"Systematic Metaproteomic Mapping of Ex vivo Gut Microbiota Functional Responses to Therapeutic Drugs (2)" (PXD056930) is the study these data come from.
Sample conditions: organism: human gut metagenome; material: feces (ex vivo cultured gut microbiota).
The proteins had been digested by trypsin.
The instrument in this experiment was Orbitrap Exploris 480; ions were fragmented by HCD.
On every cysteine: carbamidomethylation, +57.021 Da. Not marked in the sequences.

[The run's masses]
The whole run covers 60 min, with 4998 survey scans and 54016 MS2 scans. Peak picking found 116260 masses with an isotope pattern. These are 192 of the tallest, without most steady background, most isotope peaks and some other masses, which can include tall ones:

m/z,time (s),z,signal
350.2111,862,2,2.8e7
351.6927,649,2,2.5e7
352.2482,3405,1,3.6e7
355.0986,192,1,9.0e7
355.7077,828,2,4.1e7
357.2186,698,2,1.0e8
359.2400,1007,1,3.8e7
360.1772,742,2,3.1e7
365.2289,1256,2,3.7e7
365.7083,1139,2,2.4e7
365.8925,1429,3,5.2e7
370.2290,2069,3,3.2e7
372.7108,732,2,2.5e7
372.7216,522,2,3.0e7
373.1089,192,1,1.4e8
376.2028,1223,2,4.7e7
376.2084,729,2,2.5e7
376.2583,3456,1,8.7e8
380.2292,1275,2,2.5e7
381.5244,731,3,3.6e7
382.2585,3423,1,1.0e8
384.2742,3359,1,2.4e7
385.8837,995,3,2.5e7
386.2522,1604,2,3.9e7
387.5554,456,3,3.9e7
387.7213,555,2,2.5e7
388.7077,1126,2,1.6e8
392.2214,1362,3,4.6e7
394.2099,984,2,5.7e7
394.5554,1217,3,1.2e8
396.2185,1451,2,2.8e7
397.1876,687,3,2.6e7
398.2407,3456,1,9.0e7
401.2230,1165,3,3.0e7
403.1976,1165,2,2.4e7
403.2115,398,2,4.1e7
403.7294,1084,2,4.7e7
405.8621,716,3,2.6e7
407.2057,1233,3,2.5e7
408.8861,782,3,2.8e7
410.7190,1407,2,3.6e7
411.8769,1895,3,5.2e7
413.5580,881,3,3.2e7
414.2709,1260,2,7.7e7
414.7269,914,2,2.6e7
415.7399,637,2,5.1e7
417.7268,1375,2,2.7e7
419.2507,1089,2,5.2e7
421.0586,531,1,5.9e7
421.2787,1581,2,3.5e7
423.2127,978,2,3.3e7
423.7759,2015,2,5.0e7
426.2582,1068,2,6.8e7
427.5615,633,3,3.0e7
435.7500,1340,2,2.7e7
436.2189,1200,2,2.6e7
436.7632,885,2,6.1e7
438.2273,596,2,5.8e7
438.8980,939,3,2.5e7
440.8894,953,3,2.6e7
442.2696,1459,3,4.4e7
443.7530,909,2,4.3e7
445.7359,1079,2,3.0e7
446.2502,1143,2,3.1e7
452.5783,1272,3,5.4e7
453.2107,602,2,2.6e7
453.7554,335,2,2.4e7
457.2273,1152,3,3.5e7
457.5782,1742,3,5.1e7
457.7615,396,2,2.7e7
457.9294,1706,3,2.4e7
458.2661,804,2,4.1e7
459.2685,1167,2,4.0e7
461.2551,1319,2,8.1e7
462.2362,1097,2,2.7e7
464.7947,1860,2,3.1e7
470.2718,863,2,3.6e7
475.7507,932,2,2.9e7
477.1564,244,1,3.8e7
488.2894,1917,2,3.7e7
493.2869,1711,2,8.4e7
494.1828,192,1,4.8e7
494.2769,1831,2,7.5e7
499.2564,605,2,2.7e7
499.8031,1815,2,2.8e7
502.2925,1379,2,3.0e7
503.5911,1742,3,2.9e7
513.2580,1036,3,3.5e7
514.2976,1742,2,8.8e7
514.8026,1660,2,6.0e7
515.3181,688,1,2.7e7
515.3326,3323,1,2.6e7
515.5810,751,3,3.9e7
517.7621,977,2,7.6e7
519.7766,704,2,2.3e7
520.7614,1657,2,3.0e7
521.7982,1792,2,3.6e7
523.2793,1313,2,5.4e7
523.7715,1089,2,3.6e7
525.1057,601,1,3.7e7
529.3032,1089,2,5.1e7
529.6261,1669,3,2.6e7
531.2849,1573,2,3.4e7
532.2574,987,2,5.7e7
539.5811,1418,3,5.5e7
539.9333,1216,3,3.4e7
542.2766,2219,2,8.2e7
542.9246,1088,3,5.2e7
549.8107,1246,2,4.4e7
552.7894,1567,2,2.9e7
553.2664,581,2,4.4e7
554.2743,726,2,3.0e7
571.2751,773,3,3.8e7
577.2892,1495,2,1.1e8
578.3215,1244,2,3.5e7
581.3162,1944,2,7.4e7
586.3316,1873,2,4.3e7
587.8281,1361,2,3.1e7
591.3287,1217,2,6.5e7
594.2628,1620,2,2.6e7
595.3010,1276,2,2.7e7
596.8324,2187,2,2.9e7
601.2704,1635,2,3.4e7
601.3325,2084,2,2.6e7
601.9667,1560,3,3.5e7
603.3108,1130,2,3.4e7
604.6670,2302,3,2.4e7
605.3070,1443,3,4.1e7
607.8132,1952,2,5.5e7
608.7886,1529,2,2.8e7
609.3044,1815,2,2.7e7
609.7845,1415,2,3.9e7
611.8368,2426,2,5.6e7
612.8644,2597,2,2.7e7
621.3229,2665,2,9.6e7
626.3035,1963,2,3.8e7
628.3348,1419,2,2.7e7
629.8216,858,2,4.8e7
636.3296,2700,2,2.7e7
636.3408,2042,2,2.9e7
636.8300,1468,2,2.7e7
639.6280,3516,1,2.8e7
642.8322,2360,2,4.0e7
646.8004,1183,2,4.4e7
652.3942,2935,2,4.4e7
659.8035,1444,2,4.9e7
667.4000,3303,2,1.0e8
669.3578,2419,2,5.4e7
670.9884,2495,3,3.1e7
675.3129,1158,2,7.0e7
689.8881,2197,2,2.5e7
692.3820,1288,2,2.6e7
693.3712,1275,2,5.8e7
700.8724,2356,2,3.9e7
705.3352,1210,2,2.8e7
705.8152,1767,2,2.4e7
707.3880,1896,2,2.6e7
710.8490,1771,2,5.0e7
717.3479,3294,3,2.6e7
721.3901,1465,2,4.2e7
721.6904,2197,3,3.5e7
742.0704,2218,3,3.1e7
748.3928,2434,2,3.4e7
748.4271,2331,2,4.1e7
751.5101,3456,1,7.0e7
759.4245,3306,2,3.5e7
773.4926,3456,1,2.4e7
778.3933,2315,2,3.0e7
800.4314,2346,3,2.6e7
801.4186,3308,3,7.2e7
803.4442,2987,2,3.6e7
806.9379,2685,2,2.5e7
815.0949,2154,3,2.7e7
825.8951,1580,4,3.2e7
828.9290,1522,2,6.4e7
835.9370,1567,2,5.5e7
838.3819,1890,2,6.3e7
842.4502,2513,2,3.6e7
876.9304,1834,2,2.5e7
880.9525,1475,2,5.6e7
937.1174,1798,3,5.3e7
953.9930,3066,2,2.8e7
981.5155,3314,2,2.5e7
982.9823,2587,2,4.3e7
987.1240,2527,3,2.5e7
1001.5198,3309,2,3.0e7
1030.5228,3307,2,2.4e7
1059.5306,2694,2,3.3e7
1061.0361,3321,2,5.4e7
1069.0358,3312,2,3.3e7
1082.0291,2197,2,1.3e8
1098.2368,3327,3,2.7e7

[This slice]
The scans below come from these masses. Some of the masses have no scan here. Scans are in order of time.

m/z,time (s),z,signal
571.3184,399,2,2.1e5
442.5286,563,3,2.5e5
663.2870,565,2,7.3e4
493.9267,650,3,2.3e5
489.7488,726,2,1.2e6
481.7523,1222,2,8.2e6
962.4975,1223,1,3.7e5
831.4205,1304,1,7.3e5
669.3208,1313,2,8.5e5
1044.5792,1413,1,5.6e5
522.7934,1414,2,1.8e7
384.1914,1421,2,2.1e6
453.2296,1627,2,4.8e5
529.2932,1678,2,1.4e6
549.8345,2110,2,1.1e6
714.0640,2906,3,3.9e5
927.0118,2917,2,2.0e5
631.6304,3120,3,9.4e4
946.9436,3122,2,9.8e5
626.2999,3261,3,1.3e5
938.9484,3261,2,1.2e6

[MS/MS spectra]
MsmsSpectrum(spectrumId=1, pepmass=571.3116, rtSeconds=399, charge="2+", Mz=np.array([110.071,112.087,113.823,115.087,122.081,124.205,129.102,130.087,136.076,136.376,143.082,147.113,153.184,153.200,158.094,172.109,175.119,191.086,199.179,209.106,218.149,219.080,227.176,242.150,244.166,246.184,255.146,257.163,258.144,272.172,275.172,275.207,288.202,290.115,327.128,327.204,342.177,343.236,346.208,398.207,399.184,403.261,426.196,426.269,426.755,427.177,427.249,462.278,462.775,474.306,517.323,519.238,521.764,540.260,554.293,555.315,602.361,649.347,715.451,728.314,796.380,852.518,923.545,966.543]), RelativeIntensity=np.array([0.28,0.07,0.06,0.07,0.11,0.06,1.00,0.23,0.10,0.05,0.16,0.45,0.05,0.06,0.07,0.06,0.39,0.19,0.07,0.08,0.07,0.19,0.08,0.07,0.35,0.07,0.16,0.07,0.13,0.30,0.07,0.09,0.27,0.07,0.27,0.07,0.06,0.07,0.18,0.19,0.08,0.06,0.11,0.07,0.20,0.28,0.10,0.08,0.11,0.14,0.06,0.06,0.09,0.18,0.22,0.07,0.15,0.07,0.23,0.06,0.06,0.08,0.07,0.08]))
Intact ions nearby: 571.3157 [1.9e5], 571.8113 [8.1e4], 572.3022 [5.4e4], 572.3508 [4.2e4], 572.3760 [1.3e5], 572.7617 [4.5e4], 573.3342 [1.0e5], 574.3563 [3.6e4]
Sequence: SMAHIQAGAKK - 99%
Peaks accounted for:
110.071  H immonium
129.102  y1-H2O
130.087  y1-NH3
147.113  y1
191.086  a2
219.080  b2
257.163  internal GAK
275.207  y2
290.115  b3
399.184  a4
403.261  y4
426.755  y8^2
427.177  b4
462.278  y9^2
474.306  y5
540.260  b5
602.361  y6
715.451  y7
796.380  b8
852.518  y8
923.545  y9

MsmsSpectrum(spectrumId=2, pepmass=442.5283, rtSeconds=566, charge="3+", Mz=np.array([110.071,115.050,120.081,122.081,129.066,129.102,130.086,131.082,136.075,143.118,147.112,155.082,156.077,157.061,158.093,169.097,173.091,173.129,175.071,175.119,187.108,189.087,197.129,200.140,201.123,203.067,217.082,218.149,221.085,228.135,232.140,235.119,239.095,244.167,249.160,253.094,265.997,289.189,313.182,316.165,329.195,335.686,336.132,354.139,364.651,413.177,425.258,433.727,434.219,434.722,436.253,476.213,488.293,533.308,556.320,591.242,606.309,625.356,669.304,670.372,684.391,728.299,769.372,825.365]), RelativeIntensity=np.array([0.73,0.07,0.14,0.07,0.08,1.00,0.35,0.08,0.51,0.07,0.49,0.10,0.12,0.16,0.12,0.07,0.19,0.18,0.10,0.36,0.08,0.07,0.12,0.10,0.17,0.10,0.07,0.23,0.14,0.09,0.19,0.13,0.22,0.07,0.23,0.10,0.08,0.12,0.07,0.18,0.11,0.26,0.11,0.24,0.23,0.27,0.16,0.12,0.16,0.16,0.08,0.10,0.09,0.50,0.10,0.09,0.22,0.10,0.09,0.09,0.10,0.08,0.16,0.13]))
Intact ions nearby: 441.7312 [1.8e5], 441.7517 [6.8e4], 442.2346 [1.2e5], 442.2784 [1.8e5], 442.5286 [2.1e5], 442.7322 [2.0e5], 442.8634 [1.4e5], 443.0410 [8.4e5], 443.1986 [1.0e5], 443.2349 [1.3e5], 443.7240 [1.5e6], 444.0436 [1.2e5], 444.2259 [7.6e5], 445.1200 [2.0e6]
Sequence: SDLNAPHDEN[Deamidated]GR - 95%
Peaks accounted for:
110.071  H immonium
158.093  y1-NH3
175.071  a2
175.119  y1
203.067  b2
232.140  y2
364.651  y6^2
413.177  y7^2
476.213  y4
591.242  y5
728.299  y6
825.365  y7

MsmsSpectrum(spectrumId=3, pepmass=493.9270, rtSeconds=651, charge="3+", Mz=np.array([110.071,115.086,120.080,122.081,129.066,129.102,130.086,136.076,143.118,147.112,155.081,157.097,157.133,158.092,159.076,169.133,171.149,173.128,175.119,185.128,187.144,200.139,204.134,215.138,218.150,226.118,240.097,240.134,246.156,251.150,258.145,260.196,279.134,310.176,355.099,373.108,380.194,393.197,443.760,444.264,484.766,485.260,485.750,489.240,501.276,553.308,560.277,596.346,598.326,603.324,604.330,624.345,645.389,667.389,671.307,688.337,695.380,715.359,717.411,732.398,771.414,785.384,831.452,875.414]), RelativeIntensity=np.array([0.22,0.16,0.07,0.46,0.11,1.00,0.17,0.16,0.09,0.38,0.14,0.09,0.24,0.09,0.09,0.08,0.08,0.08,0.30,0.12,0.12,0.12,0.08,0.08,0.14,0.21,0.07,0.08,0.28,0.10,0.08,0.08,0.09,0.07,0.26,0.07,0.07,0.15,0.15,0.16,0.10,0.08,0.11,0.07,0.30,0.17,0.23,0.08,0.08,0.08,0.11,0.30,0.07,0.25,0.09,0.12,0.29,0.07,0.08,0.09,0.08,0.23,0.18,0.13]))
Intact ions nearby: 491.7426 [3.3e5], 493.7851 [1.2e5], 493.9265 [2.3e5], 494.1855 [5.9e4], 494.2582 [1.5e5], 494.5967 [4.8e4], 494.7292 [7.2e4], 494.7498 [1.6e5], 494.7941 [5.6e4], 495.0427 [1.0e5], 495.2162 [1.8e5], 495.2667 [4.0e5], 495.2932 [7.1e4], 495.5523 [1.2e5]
Sequence: RPVAEAAPQAQDAR - 99%
Peaks accounted for:
158.092  y1-NH3
175.119  y1
240.134  internal AAP
246.156  y2
393.197  y7^2
489.240  y4
553.308  b5
560.277  y5
596.346  a6
624.345  b6
667.389  a7
671.307  y6-NH3
688.337  y6
695.380  b7
785.384  y7

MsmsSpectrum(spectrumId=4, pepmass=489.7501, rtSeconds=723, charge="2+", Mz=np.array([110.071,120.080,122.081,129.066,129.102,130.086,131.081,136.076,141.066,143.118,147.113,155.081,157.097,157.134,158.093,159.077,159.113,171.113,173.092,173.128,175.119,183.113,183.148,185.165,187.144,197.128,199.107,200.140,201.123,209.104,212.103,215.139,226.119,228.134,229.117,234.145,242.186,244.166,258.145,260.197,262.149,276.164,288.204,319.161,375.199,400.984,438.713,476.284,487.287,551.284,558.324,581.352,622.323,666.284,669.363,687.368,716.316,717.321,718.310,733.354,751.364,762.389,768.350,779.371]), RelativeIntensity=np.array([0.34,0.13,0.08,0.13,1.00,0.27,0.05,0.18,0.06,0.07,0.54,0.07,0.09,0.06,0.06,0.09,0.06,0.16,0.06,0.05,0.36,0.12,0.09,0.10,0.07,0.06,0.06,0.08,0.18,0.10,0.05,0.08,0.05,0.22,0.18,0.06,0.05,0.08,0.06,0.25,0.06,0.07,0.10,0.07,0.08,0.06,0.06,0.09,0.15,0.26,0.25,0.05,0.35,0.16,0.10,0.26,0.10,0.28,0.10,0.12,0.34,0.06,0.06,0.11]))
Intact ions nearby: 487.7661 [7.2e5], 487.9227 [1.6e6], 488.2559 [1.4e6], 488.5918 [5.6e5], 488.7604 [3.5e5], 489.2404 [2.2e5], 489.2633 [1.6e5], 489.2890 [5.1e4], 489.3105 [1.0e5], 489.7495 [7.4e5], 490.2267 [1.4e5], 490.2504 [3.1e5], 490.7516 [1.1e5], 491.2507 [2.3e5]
Sequence: AGVEAGSM[Oxidation]LK - 99%
Peaks accounted for:
129.066  b2
129.102  y1-H2O
130.086  y1-NH3
147.113  y1
200.140  a3
228.134  b3
242.186  y2-H2O
260.197  y2
487.287  y5-CH4SO
551.284  y5
558.324  y6-CH4SO
622.323  y6
687.368  y7-CH4SO
733.354  y7-H2O
751.364  y7

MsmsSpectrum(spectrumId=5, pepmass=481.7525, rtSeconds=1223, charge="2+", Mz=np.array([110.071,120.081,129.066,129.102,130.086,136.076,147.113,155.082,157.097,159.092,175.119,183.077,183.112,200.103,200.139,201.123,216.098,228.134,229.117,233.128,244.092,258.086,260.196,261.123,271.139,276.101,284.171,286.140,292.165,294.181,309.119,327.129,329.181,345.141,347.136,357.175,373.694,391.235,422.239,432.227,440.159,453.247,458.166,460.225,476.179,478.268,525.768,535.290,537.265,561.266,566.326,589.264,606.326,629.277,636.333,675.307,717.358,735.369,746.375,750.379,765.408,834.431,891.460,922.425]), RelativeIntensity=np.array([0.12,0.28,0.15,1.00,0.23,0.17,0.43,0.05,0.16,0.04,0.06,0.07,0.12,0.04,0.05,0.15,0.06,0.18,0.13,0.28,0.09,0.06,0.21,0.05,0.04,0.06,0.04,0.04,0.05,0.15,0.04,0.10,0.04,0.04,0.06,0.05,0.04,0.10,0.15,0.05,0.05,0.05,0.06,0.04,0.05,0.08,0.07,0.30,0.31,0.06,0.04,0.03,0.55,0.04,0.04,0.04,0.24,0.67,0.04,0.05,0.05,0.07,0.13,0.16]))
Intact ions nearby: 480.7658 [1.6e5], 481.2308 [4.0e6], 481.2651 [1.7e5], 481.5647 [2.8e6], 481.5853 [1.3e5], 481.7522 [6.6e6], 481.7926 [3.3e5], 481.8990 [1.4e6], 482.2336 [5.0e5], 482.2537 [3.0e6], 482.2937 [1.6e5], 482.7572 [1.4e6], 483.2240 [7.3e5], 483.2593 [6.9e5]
Compared with scan 4, the neutral mass is about 16.00 Da lighter. Shared peaks include scan 4's b2, b3, y1 and y2. Moved by the same mass: that scan's y5 to 535.290, y6 to 606.326, y7 to 735.369.
Sequence: AGVEAGSMLK - 99%
Peaks accounted for:
129.066  b2
129.102  y1-H2O
130.086  y1-NH3
147.113  y1
157.097  internal GV
200.139  a3
201.123  internal VE-CO
216.098  internal AGS
228.134  b3
229.117  internal VE
260.196  y2
276.101  internal GSM
286.140  internal GVE
329.181  a4
345.141  internal EAGS
347.136  internal AGSM
357.175  b4
391.235  y3
478.268  y4
535.290  y5
606.326  y6
717.358  y7-H2O
735.369  y7
834.431  y8
891.460  y9

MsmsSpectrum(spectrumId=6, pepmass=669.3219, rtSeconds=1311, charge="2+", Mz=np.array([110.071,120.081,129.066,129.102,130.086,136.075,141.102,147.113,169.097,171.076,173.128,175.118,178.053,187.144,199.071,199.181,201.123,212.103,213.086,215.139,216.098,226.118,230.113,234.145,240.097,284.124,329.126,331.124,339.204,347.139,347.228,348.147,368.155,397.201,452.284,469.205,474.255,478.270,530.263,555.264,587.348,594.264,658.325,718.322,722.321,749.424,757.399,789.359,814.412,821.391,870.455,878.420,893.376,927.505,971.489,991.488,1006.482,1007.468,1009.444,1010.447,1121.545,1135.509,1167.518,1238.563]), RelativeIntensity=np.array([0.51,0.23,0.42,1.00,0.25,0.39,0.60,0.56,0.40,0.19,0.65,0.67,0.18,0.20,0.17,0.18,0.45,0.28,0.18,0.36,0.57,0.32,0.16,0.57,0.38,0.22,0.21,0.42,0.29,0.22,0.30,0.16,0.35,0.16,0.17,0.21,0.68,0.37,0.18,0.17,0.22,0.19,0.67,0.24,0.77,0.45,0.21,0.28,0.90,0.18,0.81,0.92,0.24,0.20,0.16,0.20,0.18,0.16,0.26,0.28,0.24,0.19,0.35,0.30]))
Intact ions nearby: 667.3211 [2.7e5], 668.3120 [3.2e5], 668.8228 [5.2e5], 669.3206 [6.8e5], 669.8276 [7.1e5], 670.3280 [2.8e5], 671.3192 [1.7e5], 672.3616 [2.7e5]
Sequence: GGMTLGVGAGQM[Oxidation]SR - 90%
Peaks accounted for:
175.118  y1
329.126  b4-H2O
347.139  b4
530.263  y5-CH4SO
594.264  y5
658.325  y7-CH4SO
722.321  y7
814.412  y9-CH4SO
821.391  y8
878.420  y9
991.488  y10

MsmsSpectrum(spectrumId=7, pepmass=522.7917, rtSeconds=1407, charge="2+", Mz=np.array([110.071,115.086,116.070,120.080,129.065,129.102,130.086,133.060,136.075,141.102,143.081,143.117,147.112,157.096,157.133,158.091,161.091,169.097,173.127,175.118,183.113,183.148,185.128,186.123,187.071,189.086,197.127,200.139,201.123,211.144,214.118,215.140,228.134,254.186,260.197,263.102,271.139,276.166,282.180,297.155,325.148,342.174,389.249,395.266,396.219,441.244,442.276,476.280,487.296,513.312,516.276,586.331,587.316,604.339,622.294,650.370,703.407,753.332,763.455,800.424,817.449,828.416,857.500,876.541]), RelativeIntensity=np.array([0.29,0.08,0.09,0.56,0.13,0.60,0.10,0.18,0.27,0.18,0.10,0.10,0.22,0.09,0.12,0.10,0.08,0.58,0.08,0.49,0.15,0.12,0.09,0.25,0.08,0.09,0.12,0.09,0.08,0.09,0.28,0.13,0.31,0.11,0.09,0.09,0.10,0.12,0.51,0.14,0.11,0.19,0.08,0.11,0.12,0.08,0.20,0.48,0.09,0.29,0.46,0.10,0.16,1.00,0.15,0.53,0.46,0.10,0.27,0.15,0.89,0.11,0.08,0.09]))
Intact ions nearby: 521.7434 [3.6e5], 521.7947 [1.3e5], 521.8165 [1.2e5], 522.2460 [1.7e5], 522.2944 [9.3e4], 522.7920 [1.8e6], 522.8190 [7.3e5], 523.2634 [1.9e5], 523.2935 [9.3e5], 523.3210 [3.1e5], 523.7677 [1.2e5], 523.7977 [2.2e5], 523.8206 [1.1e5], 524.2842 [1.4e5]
Sequence: AGVNVQSLTR - 99%
Peaks accounted for:
129.065  b2
158.091  y1-NH3
175.118  y1
200.139  a3
228.134  b3
271.139  internal GVN
276.166  y2
325.148  b4-NH3
342.174  b4
389.249  y3
441.244  b5
476.280  y4
586.331  y5-H2O
587.316  y5-NH3
604.339  y5
703.407  y6
800.424  y7-NH3
817.449  y7

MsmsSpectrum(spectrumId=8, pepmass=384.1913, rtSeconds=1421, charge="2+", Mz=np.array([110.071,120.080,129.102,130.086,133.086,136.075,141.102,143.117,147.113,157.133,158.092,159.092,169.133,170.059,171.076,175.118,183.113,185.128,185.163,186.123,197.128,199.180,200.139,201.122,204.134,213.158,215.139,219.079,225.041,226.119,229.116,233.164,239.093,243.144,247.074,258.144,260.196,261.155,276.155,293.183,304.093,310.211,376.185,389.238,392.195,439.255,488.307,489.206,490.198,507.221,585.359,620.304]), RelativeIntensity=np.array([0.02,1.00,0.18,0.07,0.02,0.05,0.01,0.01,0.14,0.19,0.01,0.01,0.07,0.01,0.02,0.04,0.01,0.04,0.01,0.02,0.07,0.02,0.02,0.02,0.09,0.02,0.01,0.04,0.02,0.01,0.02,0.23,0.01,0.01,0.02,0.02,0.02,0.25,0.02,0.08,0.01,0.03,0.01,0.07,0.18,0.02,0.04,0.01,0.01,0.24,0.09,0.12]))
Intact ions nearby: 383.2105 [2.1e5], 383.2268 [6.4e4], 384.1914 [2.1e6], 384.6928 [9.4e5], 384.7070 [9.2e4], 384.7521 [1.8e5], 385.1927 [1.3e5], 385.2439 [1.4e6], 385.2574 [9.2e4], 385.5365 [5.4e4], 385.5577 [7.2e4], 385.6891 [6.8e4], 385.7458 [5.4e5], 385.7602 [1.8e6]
Sequence: FLDMGGK - 99%
Peaks accounted for:
120.080  F immonium
129.102  y1-H2O
130.086  y1-NH3
147.113  y1
186.123  y2-H2O
201.122  internal LD-CO
204.134  y2
219.079  internal DM-CO
229.116  internal LD
233.164  a2
243.144  y3-H2O
247.074  internal DM
261.155  b2
304.093  internal DMG
376.185  b3
392.195  y4
489.206  y5-H2O
490.198  y5-NH3
507.221  b4
620.304  y6

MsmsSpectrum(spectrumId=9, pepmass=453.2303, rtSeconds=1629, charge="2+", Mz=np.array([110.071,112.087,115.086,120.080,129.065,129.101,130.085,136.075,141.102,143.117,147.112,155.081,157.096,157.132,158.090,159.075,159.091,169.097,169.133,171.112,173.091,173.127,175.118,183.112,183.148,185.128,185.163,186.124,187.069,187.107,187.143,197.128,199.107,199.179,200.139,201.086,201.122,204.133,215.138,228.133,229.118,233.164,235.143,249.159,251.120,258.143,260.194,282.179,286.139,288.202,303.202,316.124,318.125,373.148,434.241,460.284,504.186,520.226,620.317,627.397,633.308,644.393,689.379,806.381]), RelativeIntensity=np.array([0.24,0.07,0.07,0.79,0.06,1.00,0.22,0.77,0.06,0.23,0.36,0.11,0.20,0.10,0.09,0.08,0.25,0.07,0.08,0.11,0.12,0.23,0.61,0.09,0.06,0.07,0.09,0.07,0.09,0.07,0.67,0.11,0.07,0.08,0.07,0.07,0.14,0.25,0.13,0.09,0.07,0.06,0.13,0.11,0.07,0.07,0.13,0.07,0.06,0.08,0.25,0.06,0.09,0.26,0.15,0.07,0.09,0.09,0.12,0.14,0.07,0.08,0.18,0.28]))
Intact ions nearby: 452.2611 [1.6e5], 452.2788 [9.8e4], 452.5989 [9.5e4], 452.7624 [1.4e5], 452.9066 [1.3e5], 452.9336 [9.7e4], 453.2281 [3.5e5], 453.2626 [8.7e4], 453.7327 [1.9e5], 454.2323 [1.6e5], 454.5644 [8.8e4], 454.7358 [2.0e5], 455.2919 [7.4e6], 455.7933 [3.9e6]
Sequence: VGEWMVGK - 99%
Peaks accounted for:
129.101  a2
130.085  y1-NH3
147.112  y1
157.096  b2
159.091  W immonium
186.124  y2-H2O
187.107  y2-NH3
204.133  y2
258.143  a3
286.139  b3
303.202  y3
373.148  internal GEW
434.241  y4
504.186  internal GEWM
620.317  y5
806.381  y7

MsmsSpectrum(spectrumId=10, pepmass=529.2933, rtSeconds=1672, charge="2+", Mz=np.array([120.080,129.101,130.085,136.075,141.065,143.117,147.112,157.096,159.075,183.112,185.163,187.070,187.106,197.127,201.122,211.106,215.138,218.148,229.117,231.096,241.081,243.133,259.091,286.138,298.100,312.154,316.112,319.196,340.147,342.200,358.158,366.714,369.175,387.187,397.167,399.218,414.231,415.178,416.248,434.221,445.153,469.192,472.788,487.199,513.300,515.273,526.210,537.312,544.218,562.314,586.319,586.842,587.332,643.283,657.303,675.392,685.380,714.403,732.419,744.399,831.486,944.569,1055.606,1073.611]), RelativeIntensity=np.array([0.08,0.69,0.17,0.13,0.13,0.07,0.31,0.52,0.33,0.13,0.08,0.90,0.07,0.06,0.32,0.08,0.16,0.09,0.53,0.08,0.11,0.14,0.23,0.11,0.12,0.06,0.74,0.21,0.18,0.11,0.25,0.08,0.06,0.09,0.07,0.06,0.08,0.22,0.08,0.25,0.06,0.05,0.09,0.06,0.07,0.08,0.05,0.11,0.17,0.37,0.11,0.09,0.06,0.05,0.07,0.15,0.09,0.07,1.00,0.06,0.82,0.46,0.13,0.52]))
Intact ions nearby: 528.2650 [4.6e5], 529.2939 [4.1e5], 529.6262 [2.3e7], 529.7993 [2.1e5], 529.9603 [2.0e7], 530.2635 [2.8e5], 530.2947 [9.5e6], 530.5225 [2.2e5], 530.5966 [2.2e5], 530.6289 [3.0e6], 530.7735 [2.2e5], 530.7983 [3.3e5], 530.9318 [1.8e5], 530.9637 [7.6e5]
Sequence: unassigned

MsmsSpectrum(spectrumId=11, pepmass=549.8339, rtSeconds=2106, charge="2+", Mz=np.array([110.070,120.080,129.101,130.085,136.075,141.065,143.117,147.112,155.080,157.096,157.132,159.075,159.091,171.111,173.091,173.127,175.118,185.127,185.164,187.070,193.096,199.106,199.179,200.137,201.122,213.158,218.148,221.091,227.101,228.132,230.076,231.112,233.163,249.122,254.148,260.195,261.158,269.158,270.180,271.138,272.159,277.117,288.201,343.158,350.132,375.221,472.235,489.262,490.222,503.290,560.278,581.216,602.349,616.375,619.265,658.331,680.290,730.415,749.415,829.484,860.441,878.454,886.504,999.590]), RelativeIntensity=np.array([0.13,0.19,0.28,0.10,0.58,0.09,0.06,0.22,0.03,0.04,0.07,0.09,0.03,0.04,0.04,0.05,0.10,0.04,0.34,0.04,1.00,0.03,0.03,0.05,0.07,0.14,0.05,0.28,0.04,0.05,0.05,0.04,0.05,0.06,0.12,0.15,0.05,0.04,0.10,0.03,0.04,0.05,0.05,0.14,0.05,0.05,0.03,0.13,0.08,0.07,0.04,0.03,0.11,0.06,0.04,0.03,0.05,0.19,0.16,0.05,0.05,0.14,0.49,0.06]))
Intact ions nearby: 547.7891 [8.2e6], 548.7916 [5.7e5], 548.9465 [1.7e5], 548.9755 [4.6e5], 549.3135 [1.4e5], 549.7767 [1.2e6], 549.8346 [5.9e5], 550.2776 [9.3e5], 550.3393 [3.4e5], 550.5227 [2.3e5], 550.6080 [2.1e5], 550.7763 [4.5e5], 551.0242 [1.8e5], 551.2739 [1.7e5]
Sequence: VLGVNINTLR - 99%
Peaks accounted for:
175.118  y1
185.164  a2
213.158  b2
270.180  b3
271.138  internal GVN
288.201  y2
503.290  y4
616.375  y5
730.415  y6
829.484  y7
886.504  y8
999.590  y9
Further peaks fit a co-eluting peptide: GYEFINDIK, 2+, precursor 549.78. Ions: y1 147.112, b2 221.091, y2 260.195, b3 350.132, y3 375.221, y4 489.262, y5 602.349, y6 749.415, y7 878.454

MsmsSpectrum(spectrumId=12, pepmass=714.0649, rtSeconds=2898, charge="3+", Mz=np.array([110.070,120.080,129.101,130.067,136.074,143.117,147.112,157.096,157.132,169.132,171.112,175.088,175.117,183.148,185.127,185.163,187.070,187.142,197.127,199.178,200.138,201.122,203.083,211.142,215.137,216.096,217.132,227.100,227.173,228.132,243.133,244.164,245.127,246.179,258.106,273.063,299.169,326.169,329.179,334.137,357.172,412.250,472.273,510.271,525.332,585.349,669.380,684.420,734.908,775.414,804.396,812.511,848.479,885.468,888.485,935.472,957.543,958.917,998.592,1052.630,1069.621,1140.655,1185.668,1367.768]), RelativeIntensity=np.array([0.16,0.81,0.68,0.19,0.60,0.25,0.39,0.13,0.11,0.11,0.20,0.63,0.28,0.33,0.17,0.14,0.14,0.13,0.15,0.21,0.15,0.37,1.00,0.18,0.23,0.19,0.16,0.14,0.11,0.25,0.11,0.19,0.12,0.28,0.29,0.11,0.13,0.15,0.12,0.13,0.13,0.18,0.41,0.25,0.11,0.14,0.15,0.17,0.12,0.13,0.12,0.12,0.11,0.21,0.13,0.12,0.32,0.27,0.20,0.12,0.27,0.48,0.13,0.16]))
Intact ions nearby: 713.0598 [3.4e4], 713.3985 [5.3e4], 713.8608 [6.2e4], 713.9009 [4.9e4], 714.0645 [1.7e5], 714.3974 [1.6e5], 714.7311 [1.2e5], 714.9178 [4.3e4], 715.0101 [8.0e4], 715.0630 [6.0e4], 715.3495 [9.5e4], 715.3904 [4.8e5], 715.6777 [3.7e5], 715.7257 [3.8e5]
Sequence: MAVGEALTNIAAADVKLPEVK - 99%
Peaks accounted for:
129.101  y1-H2O
147.112  y1
175.088  a2
203.083  b2
228.132  y4-NH3^2
246.179  y2
258.106  internal GEA
299.169  internal NIA
326.169  internal PEV
329.179  internal LTN
357.172  internal AVGE
472.273  y4
585.349  y5
734.908  y14^2
812.511  y7
998.592  y9
1069.621  y10
1140.655  y11
1367.768  y13

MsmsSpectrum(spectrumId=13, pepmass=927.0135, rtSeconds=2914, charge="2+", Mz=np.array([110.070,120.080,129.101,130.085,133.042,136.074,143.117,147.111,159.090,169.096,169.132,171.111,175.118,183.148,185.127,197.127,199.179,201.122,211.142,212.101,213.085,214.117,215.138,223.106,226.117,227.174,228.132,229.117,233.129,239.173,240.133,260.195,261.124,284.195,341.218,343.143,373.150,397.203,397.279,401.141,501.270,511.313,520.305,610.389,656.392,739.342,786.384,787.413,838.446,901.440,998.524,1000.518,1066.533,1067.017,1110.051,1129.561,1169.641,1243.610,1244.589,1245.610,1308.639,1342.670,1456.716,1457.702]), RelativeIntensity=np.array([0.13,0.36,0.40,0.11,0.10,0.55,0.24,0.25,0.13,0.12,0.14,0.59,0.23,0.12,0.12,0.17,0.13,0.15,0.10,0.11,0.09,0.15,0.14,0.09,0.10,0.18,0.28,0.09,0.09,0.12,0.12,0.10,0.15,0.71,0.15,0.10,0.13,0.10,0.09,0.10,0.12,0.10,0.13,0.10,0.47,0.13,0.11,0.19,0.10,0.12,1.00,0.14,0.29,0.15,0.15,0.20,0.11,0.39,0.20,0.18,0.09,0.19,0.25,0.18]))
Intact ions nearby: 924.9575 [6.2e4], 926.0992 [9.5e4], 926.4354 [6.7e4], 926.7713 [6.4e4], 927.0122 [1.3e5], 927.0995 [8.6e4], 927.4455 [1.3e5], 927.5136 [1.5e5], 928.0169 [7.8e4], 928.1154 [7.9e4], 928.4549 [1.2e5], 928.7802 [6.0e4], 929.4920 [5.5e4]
Sequence: AVLLNVNMPNMPVEALK - 90%
Peaks accounted for:
129.101  y1-H2O
130.085  y1-NH3
143.117  a2
147.111  y1
171.111  b2
260.195  y2
284.195  b3
343.143  internal NMP
397.203  internal PVEA
397.279  b4
610.389  b6
656.392  y6
838.446  b8-NH3
998.524  y9
1129.561  y10
1243.610  y11
1342.670  y12
1456.716  y13

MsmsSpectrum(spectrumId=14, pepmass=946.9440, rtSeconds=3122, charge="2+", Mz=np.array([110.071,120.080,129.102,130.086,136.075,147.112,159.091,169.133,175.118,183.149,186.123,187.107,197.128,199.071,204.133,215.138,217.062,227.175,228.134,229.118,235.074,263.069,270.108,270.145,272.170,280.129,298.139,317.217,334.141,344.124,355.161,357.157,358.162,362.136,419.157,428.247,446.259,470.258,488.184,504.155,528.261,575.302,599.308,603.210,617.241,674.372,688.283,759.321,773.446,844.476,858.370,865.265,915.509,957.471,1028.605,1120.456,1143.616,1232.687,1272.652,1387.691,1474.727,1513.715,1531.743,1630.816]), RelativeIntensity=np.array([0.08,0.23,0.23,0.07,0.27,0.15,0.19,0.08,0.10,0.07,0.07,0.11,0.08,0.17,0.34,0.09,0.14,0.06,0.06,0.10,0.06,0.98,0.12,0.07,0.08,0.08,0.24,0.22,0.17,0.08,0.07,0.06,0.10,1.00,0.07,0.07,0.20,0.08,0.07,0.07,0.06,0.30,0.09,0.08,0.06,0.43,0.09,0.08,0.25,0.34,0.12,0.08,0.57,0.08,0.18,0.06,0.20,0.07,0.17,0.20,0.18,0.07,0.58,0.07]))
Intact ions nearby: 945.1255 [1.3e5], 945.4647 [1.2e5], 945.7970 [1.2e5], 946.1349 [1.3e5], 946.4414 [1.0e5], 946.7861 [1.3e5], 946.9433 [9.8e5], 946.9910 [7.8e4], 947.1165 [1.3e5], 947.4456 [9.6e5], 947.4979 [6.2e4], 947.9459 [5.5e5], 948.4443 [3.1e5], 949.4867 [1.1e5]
Sequence: M[Oxidation]DVGSDEDIAAVVEELGK - 99%
Peaks accounted for:
129.102  y1-H2O
130.086  y1-NH3
147.112  y1
186.123  y2-H2O
187.107  y2-NH3
199.071  b2-CH4SO
204.133  y2
229.118  internal DI
235.074  a2
263.069  b2
298.139  b3-CH4SO
317.217  y3
334.141  a3
344.124  b3-H2O
355.161  b4-CH4SO
358.162  internal EDI
362.136  b3
419.157  b4
428.247  y4-H2O
446.259  y4
488.184  b5-H2O
575.302  y5
603.210  b6-H2O
674.372  y6
773.446  y7
844.476  y8
915.509  y9
1028.605  y10
1120.456  b11
1143.616  y11
1272.652  y12
1387.691  y13
1474.727  y14
1513.715  y15-H2O
1531.743  y15
1630.816  y16

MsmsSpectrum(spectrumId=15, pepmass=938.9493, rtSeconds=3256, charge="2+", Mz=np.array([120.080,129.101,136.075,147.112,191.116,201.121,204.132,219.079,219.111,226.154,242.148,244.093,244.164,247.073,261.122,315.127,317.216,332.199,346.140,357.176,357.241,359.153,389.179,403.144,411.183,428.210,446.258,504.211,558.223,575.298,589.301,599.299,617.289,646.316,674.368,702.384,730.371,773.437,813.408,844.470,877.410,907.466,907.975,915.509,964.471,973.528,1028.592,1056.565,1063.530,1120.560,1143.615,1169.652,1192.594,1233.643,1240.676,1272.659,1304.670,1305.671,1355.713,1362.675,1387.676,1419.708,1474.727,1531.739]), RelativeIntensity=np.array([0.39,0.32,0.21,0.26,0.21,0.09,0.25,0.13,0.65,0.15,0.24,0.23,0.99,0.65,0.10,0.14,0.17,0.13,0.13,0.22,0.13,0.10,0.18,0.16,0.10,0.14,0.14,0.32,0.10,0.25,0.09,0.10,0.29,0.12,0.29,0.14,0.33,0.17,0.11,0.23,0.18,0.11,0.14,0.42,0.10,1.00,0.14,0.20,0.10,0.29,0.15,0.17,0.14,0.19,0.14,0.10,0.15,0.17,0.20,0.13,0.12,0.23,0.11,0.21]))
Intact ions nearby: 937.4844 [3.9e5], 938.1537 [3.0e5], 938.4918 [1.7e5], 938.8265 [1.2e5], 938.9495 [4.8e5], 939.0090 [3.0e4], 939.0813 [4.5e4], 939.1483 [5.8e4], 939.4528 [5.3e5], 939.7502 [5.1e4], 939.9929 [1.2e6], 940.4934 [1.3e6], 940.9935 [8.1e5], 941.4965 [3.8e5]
Compared with scan 14, this peptide measures about 15.99 Da lighter. Shared peaks include scan 14's y8, y9, y10, y11, y12, y13, y14 and y15. Shifted by that mass: that scan's b2 to 247.073, b3 to 346.140.
Sequence: MDVGSDEDIAAVVEELGK - 99%
Peaks accounted for:
129.101  y1-H2O
147.112  y1
204.132  y2
219.079  a2
242.148  internal AAV
247.073  b2
317.216  y3
346.140  b3
359.153  internal DVGS
446.258  y4
575.298  y5
674.368  y6
773.437  y7
844.470  y8
915.509  y9
1028.592  y10
1143.615  y11
1272.659  y12
1387.676  y13
1474.727  y14
1531.739  y15

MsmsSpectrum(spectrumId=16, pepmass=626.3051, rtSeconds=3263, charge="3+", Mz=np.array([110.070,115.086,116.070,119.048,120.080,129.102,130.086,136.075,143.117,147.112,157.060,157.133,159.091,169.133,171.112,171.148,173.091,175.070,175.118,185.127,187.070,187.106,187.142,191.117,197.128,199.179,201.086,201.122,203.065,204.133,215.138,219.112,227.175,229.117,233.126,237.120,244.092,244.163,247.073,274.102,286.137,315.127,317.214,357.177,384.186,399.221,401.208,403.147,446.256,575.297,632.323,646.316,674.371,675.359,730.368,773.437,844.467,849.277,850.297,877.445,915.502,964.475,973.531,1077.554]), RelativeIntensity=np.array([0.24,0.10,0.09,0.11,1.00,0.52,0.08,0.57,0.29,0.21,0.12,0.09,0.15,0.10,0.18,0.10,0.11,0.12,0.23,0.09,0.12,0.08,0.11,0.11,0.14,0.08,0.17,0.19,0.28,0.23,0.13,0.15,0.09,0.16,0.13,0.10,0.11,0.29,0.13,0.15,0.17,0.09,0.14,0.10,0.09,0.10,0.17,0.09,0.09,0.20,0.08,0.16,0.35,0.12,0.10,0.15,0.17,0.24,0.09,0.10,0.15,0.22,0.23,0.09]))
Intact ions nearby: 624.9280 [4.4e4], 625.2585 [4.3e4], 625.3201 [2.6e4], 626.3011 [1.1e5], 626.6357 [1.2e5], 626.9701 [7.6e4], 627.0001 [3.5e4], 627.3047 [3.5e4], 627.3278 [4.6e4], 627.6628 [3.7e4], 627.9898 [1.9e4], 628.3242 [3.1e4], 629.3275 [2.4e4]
The same neutral mass as scan 15, in a different charge state and at about the same time. Shared peaks include that scan's y2, y3, y4, y5, y6, y7, y8 and y9.
Sequence: MDVGSDEDIAAVVEELGK - 90%
Peaks accounted for:
129.102  y1-H2O
130.086  y1-NH3
147.112  y1
187.106  y2-NH3
204.133  y2
247.073  b2
317.214  y3
399.221  internal AVVE
446.256  y4
575.297  y5
674.371  y6
773.437  y7
844.467  y8
849.277  b8
915.502  y9

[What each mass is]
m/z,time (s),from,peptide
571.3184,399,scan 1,SMAHIQAGAKK
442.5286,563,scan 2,SDLNAPHDEN[Deamidated]GR
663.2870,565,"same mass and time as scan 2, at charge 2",SDLNAPHDEN[Deamidated]GR
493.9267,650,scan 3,RPVAEAAPQAQDAR
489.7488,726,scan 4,AGVEAGSM[Oxidation]LK
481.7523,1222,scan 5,AGVEAGSMLK
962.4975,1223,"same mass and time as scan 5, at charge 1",AGVEAGSMLK
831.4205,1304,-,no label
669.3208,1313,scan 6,GGMTLGVGAGQM[Oxidation]SR
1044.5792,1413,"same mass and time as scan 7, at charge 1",AGVNVQSLTR
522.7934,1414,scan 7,AGVNVQSLTR
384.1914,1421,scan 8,FLDMGGK
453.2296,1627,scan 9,VGEWMVGK
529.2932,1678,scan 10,no label
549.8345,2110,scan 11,VLGVNINTLR
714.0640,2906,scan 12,MAVGEALTNIAAADVKLPEVK
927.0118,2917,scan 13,AVLLNVNMPNMPVEALK
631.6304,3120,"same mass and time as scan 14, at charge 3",M[Oxidation]DVGSDEDIAAVVEELGK
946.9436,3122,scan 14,M[Oxidation]DVGSDEDIAAVVEELGK
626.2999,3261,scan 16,MDVGSDEDIAAVVEELGK
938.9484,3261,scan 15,MDVGSDEDIAAVVEELGK